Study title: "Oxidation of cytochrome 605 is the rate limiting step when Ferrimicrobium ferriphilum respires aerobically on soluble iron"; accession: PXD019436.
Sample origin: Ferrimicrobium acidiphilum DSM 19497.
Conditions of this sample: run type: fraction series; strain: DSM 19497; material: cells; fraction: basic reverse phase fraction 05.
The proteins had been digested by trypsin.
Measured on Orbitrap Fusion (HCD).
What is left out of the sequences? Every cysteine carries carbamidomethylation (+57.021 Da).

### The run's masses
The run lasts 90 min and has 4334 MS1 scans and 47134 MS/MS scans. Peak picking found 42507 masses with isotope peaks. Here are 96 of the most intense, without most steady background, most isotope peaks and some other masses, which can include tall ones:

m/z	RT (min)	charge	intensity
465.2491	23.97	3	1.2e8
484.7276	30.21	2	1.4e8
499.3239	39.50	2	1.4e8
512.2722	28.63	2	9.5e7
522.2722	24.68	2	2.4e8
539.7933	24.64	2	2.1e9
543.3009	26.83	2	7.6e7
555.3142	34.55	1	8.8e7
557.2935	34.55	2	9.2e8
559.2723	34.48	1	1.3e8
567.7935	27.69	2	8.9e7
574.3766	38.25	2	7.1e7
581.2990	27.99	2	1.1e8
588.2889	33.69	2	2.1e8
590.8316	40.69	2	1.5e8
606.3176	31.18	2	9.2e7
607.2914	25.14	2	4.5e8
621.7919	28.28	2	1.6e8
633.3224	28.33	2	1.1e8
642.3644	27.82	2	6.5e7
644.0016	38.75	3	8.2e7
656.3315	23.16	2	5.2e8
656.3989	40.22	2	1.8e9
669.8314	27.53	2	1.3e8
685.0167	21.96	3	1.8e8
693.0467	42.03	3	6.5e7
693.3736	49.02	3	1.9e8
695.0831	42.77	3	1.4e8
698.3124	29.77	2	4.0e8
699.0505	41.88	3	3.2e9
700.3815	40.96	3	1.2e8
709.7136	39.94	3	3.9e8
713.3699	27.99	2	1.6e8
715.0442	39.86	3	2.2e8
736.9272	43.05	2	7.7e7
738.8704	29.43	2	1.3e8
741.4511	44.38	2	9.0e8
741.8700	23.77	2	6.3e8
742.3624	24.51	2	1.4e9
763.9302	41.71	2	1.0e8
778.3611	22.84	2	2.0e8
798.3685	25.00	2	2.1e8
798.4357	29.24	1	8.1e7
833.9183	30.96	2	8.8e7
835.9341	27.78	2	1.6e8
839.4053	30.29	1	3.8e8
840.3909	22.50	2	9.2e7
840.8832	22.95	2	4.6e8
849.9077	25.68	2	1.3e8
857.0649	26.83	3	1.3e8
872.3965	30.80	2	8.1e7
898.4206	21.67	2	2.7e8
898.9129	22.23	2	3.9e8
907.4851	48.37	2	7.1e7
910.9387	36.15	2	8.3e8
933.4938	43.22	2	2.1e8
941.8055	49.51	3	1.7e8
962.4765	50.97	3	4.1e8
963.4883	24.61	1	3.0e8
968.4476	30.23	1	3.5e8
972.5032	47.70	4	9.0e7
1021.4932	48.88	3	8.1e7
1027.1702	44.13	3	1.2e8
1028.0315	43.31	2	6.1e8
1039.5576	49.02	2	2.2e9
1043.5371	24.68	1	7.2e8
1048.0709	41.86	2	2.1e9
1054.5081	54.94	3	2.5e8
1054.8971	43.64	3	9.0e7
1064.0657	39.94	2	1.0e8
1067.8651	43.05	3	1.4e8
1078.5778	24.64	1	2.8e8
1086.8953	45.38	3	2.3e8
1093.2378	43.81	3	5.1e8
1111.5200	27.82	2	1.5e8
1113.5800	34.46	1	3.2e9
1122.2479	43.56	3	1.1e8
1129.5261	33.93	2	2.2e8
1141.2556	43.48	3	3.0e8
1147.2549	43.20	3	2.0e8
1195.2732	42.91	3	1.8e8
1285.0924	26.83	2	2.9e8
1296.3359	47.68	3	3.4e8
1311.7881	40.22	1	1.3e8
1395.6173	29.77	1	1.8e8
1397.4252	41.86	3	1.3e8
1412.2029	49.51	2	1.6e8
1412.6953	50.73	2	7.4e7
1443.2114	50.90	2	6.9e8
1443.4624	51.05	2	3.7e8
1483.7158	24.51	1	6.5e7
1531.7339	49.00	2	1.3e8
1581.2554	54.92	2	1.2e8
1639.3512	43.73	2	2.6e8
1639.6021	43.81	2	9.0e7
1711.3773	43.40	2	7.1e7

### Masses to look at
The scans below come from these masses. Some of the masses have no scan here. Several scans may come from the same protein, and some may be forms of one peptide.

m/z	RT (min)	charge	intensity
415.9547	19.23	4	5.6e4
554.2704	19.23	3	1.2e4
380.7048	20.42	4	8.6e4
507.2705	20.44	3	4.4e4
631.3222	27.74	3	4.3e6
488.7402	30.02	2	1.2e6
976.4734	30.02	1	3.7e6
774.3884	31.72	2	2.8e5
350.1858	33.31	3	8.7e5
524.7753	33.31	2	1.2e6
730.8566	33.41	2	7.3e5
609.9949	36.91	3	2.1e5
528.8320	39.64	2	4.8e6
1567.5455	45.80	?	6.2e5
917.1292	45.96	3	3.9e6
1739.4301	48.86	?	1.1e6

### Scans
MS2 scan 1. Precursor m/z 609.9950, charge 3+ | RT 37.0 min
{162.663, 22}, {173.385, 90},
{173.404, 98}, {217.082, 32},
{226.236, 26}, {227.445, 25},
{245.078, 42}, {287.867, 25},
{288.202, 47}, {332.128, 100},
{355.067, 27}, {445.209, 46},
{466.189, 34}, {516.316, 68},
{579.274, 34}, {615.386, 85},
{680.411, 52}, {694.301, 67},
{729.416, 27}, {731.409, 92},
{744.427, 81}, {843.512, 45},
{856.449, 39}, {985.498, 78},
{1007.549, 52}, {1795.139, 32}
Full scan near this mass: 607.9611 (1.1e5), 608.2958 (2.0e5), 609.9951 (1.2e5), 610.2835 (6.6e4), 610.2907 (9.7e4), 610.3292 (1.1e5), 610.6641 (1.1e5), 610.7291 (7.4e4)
Proposed peptides:
#1 DELAKEGIEVEVIDLR, strong, 90%
Peak identities: 288.202 -> y2, 516.316 -> y4, 615.386 -> y5, 744.427 -> y6, 843.512 -> y7, 245.078 -> b2, 856.449 -> b8, 985.498 -> b9, 217.082 -> a2

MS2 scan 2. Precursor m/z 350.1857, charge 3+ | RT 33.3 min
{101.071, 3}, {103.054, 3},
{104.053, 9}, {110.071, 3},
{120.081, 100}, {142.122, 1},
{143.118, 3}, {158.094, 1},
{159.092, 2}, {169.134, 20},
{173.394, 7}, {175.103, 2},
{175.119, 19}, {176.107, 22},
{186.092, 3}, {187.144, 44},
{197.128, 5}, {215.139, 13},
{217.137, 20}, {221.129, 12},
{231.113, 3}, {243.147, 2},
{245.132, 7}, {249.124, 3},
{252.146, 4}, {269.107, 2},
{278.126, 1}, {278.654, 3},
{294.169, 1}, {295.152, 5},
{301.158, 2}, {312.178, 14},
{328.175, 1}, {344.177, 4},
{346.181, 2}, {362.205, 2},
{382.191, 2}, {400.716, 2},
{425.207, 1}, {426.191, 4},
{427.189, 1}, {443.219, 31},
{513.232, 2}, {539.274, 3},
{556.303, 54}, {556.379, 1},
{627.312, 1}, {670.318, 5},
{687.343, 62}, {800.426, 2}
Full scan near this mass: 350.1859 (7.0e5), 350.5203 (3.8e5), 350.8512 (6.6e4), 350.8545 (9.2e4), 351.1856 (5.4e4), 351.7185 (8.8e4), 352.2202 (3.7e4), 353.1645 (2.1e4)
Proposed peptides:
#1 FTLMLMHR, very strong, 99%
Peak identities: 175.119 -> y1, 312.178 -> y2, 443.219 -> y3, 556.303 -> y4, 278.654 -> y4^2+, 687.343 -> y5, 344.177 -> y5^2+, 800.426 -> y6, 400.716 -> y6^2+, 249.124 -> b2, 362.205 -> b3, 158.094 -> y1-17, 294.169 -> y2-18, 295.152 -> y2-17, 425.207 -> y3-18, 426.191 -> y3-17, 539.274 -> y4-17, 670.318 -> y5-17, 231.113 -> b2-18, 221.129 -> a2, 187.144 -> internal-TL-28, 197.128 -> internal-TL-18, 215.139 -> internal-TL, 217.137 -> internal-LM-28, 245.132 -> internal-LM, 269.107 -> internal-MH, 346.181 -> internal-TLM, 382.191 -> internal-LMH, 513.232 -> internal-MLMH, 104.053 -> imm M, 110.071 -> imm H, 120.081 -> imm F

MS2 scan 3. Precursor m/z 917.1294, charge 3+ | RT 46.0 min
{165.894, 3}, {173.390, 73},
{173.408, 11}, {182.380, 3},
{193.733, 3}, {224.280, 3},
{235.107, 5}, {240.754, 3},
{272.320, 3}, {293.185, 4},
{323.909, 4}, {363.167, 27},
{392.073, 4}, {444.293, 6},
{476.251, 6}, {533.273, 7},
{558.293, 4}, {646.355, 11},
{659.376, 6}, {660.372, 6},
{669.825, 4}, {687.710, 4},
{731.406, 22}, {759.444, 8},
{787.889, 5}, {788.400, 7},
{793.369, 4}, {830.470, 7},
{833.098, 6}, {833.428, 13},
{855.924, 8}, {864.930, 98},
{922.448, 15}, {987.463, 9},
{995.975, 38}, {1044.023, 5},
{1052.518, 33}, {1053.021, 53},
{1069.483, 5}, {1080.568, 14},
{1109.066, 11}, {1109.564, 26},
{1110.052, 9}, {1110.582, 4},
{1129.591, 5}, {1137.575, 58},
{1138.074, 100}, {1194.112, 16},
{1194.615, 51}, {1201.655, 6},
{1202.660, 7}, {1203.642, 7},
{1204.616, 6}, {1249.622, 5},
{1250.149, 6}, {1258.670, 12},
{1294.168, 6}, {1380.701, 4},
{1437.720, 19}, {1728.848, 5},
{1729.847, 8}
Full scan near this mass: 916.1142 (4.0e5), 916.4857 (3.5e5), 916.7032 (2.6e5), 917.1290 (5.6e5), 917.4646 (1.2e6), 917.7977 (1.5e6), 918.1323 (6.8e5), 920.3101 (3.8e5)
Proposed peptides:
#1 YAQLGLLFDPGHGWNYSVATDVLGR, very strong, 99%
Peak identities: 444.293 -> y4, 660.372 -> y6, 731.406 -> y7, 830.470 -> y8, 1080.568 -> y10, 1194.615 -> y11, 1380.701 -> y12, 1437.720 -> y13, 787.889 -> y14^2+, 1728.848 -> y16, 864.930 -> y16^2+, 922.448 -> y17^2+, 995.975 -> y18^2+, 1052.518 -> y19^2+, 1109.066 -> y20^2+, 1137.575 -> y21^2+, 1194.112 -> y22^2+, 235.107 -> b2, 363.167 -> b3, 476.251 -> b4, 533.273 -> b5, 646.355 -> b6, 759.444 -> b7, 855.924 -> y16-18^2+, 987.463 -> y18-17^2+, 1249.622 -> y23-17^2+, 1053.021 -> y19^2+ isotope, 1109.564 -> y20^2+ isotope, 1138.074 -> y21^2+ isotope, 1729.847 -> y16 isotope

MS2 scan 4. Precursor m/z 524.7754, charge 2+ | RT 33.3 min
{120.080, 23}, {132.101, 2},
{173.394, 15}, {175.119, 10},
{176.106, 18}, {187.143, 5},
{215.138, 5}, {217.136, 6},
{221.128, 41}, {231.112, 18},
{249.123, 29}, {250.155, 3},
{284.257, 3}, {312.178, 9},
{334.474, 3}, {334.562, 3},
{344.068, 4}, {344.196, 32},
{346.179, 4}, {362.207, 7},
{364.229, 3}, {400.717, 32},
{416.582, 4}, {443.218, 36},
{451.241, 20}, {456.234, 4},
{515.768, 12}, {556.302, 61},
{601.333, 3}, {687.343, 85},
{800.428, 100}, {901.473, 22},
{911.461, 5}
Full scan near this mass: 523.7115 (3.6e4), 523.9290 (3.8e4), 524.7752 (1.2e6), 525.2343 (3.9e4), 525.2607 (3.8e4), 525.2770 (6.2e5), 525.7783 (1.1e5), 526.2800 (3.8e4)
Same neutral mass as scan 2, at another charge and at about the same time. Shared peaks include scan 2's b3, y1, y2, y3, y4, y5, y6 and y6^2+.
Proposed peptides:
#1 FTLMLMHR, very strong, 99%
Peak identities: 175.119 -> y1, 312.178 -> y2, 443.218 -> y3, 556.302 -> y4, 687.343 -> y5, 800.428 -> y6, 400.717 -> y6^2+, 901.473 -> y7, 451.241 -> y7^2+, 249.123 -> b2, 362.207 -> b3, 231.112 -> b2-18, 344.196 -> b3-18, 221.128 -> a2, 515.768 -> p-18^2+, 187.143 -> internal-TL-28, 215.138 -> internal-TL, 346.179 -> internal-TLM, 120.080 -> imm F

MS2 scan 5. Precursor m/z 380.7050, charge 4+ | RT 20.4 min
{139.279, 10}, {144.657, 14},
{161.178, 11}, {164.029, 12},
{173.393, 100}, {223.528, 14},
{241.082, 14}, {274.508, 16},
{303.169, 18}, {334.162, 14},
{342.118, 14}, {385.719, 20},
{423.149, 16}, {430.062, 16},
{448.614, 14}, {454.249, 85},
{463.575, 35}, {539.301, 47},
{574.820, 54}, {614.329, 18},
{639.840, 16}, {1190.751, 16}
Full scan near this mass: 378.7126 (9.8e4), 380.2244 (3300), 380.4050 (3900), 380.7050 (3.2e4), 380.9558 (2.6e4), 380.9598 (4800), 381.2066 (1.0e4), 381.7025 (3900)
Proposed peptides:
#1 LEEAGLHRPQVDR, strong, 90%
Peak identities: 614.329 -> y5, 385.719 -> y6^2+, 454.249 -> y7^2+, 303.169 -> y7^3+, 539.301 -> y9^2+, 574.820 -> y10^2+

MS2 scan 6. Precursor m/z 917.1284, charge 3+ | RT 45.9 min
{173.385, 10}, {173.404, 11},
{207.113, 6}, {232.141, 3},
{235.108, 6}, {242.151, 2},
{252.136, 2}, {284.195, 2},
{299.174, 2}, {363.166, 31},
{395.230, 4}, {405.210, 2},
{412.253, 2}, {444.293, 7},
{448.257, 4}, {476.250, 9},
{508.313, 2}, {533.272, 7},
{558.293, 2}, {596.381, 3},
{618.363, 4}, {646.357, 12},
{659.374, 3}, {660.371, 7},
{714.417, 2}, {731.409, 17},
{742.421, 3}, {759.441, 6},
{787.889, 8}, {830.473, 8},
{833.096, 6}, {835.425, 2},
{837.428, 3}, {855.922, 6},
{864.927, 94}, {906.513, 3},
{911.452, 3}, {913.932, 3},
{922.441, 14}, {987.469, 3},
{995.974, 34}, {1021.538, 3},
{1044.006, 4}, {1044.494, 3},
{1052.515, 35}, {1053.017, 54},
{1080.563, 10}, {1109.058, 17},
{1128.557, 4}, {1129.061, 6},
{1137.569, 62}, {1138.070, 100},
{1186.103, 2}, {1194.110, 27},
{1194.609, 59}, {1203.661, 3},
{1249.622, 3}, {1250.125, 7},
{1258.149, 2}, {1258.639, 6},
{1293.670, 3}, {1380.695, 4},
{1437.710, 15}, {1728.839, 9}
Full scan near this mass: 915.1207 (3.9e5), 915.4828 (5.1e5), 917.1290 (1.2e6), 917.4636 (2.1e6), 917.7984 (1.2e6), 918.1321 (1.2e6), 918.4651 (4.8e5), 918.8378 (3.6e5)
Same precursor as scan 3 and at about the same time. Recurring here: that scan's y16, y16^2+, y17^2+, y18^2+, y19^2+, y20^2+, y21^2+ and y22^2+.
Proposed peptides:
#1 YAQLGLLFDPGHGWNYSVATDVLGR, very strong, 99%
Peak identities: 232.141 -> y2, 444.293 -> y4, 660.371 -> y6, 731.409 -> y7, 830.473 -> y8, 1080.563 -> y10, 1194.609 -> y11, 1380.695 -> y12, 1437.710 -> y13, 787.889 -> y14^2+, 1728.839 -> y16, 864.927 -> y16^2+, 922.441 -> y17^2+, 995.974 -> y18^2+, 1052.515 -> y19^2+, 1109.058 -> y20^2+, 1137.569 -> y21^2+, 1194.110 -> y22^2+, 1258.149 -> y23^2+, 1293.670 -> y24^2+, 235.108 -> b2, 363.166 -> b3, 476.250 -> b4, 533.272 -> b5, 646.357 -> b6, 759.441 -> b7, 906.513 -> b8, 1021.538 -> b9, 855.922 -> y16-18^2+, 913.932 -> y17-17^2+, 987.469 -> y18-17^2+, 1044.006 -> y19-17^2+, 1128.557 -> y21-18^2+, 1129.061 -> y21-17^2+, 1249.622 -> y23-17^2+, 742.421 -> b7-17, 207.113 -> a2, 448.257 -> a4, 618.363 -> a6, 911.452 -> p-17^3+, 242.151 -> internal-QL, 284.195 -> internal-LGL, 299.174 -> internal-QLG, 412.253 -> internal-QLGL, 1053.017 -> y19^2+ isotope, 1138.070 -> y21^2+ isotope, 1250.125 -> y23-17^2+ isotope

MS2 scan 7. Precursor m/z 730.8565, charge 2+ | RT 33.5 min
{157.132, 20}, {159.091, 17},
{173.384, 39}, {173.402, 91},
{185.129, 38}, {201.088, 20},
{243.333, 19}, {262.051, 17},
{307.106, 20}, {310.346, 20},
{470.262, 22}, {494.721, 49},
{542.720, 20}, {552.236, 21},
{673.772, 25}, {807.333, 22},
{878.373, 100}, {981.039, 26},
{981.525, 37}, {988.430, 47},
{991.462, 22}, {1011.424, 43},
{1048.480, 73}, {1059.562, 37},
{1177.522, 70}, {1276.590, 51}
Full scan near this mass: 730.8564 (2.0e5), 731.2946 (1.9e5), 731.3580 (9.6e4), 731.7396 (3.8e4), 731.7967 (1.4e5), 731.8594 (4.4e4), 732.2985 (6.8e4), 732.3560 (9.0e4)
Proposed peptides:
#1 AIVEGIAQEMERD, very strong, 99%
Peak identities: 807.333 -> y6, 878.373 -> y7, 991.462 -> y8, 1048.480 -> y9, 1177.522 -> y10, 1276.590 -> y11, 185.129 -> b2, 470.262 -> b5, 157.132 -> a2

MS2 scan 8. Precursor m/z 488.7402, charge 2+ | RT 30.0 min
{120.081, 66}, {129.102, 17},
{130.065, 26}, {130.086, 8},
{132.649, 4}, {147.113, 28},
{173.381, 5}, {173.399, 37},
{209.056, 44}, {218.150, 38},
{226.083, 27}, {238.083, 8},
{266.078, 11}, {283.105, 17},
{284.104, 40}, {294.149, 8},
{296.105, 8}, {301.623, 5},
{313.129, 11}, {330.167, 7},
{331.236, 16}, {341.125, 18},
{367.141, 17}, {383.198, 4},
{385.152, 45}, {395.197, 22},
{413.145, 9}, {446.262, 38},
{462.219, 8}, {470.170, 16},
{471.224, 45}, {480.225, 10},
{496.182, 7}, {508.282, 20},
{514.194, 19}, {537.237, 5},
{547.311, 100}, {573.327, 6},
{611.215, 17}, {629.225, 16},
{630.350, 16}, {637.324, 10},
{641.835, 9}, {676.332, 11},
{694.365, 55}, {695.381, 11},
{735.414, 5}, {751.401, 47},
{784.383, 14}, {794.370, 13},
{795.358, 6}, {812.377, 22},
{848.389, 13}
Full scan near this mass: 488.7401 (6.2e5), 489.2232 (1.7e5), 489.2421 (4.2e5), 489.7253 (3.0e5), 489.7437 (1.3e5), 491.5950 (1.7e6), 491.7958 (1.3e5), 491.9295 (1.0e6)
Proposed peptides:
#1 [Gln->pyro-Glu]-QNGFTDIAK, very strong, 99%
Peak identities: 147.113 -> y1, 218.150 -> y2, 331.236 -> y3, 446.262 -> y4, 547.311 -> y5, 751.401 -> y7, 226.083 -> b2, 283.105 -> b3, 129.102 -> y1-18, 130.086 -> y1-17, 209.056 -> b2-17, 266.078 -> b3-17, 413.145 -> b4-17, 514.194 -> b5-17, 629.225 -> b6-17, 480.225 -> p-17^2+, 330.167 -> internal-TDI, 120.081 -> imm F

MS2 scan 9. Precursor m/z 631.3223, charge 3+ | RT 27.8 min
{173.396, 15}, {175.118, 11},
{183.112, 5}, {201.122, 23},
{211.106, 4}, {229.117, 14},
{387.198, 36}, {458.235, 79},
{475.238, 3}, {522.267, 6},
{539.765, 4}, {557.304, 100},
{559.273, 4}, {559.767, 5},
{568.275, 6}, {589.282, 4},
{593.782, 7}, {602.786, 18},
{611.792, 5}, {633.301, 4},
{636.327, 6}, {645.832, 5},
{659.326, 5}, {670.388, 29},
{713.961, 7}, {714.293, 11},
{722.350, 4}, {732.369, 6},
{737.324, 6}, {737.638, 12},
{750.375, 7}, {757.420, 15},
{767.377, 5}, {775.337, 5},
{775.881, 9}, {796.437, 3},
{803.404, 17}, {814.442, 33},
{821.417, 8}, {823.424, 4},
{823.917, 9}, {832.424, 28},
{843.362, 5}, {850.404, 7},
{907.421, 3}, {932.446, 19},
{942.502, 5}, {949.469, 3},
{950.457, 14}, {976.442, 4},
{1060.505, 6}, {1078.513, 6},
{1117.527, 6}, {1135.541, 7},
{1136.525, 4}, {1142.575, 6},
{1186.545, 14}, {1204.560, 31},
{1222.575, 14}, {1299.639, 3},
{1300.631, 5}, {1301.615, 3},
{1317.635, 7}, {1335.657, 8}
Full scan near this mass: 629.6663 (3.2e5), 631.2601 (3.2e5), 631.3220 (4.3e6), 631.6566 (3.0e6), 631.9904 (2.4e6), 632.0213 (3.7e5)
Proposed peptides: not identified

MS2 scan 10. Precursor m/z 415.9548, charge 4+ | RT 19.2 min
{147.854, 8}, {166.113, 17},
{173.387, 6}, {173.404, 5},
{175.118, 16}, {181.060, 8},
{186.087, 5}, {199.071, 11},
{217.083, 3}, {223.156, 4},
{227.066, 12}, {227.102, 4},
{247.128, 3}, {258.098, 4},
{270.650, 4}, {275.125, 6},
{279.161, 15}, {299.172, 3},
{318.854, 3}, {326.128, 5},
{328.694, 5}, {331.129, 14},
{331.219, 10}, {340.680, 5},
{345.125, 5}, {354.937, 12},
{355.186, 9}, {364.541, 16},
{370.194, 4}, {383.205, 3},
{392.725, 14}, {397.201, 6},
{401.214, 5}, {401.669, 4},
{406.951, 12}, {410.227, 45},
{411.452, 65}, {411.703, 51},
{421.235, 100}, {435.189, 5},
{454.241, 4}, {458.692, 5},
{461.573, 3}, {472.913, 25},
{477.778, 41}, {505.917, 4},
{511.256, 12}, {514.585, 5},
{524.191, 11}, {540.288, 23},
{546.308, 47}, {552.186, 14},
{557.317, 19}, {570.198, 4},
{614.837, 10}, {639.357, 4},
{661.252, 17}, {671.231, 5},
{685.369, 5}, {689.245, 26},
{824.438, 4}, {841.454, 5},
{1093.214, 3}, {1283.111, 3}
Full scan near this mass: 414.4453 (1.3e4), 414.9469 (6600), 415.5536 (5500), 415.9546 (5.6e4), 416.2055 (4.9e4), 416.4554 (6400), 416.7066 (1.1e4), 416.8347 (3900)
Proposed peptides:
#1 EDGMHHLGGAVPERR, very strong, 99%
Peak identities: 175.118 -> y1, 331.219 -> y2, 166.113 -> y2^2+, 557.317 -> y4, 279.161 -> y4^2+, 328.694 -> y5^2+, 392.725 -> y7^2+, 841.454 -> y8, 421.235 -> y8^2+, 477.778 -> y9^2+, 318.854 -> y9^3+, 546.308 -> y10^2+, 364.541 -> y10^3+, 614.837 -> y11^2+, 410.227 -> y11^3+, 340.680 -> y12^4+, 472.913 -> y13^3+, 354.937 -> y13^4+, 511.256 -> y14^3+, 570.198 -> b5, 540.288 -> y4-17, 270.650 -> y4-17^2+, 639.357 -> y5-17, 824.438 -> y8-17, 227.066 -> b2-18, 552.186 -> b5-18, 689.245 -> b6-18, 345.125 -> b6-18^2+, 401.669 -> b7-18^2+, 458.692 -> b9-18^2+, 217.083 -> a2, 411.452 -> p-18^4+, 411.703 -> p-17^4+, 186.087 -> internal-GGA, 227.102 -> internal-PE, 247.128 -> internal-HH-28, 275.125 -> internal-HH, 299.172 -> internal-LGGA, 326.128 -> internal-GMH, 383.205 -> internal-PER, 355.186 -> y13^4+ isotope

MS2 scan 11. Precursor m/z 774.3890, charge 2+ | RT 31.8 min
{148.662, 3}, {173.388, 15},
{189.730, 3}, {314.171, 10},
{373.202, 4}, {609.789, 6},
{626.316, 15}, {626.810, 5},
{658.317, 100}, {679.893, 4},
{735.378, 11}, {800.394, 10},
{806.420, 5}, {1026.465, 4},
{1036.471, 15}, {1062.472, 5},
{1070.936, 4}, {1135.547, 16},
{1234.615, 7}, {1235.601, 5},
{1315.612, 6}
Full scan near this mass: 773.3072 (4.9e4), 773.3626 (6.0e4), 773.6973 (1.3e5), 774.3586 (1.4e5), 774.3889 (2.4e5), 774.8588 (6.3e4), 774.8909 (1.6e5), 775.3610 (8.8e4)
Proposed peptides:
#1 EAIVVN[Deamidated]DAPGFATSR, strong, 85%
#2 none of these, very weak, 15%
Peak identities: 735.378 -> y7, 806.420 -> y8, 1036.471 -> y10, 1135.547 -> y11, 1234.615 -> y12, 314.171 -> b3

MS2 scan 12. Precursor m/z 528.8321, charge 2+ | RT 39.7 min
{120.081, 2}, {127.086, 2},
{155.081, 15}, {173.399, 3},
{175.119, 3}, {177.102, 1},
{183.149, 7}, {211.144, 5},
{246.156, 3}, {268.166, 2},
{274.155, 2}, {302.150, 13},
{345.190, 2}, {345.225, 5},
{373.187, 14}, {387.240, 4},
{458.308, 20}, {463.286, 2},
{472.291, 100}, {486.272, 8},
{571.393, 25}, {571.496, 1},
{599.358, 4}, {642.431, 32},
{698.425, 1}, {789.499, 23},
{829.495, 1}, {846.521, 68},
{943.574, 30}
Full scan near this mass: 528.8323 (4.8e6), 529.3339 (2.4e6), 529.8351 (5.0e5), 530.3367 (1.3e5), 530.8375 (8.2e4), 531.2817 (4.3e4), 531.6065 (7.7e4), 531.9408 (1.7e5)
Proposed peptides:
#1 IPGFAILVAR, very strong, 99%
Peak identities: 175.119 -> y1, 246.156 -> y2, 345.225 -> y3, 458.308 -> y4, 571.393 -> y5, 642.431 -> y6, 789.499 -> y7, 846.521 -> y8, 943.574 -> y9, 472.291 -> y9^2+, 211.144 -> b2, 268.166 -> b3, 486.272 -> b5, 599.358 -> b6, 829.495 -> y8-17, 183.149 -> a2, 127.086 -> internal-PG-28, 155.081 -> internal-PG, 302.150 -> internal-PGF, 373.187 -> internal-PGFA, 120.081 -> imm F

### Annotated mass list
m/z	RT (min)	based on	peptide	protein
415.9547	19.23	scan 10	EDGMHHLGGAVPERR	estB
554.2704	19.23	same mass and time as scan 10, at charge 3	EDGMHHLGGAVPERR	estB
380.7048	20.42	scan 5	LEEAGLHRPQVDR	estB
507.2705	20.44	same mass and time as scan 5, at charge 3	LEEAGLHRPQVDR	estB
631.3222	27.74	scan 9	unknown	-
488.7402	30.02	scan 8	[Gln->pyro-Glu]-QNGFTDIAK	fadB23
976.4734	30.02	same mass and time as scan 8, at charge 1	[Gln->pyro-Glu]-QNGFTDIAK	fadB23
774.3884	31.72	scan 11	EAIVVN[Deamidated]DAPGFATSR	fadB23
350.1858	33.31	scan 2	FTLMLMHR	estB
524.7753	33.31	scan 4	FTLMLMHR	estB
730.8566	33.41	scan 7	AIVEGIAQEMERD	acoB
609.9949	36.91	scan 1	DELAKEGIEVEVIDLR	acoB
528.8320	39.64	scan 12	IPGFAILVAR	estB
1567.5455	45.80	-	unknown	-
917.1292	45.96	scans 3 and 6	YAQLGLLFDPGHGWNYSVATDVLGR	estB
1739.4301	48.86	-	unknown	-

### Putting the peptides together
- Scans 1 and 7: 2 peptides of Acetoin:2,6-dichlorophenolindophenol oxidoreductase subunit beta (acoB, A0A0D8FYN8). These scans cover residues 21-33 and 242-257 of its 345 residues.
- Scans 2, 3, 4, 5, 6, 10 and 12: 5 peptides of Esterase EstB (estB, A0A0D8FW47). These scans cover residues 8-20, 34-43, 177-201, 249-263 and 284-291 of its 407 residues.
- Scans 8 and 11: 2 peptides of 3-hydroxybutyryl-CoA dehydrogenase (fadB23, A0A0D8FX34). These scans cover residues 42-50 and 163-177 of its 267 residues.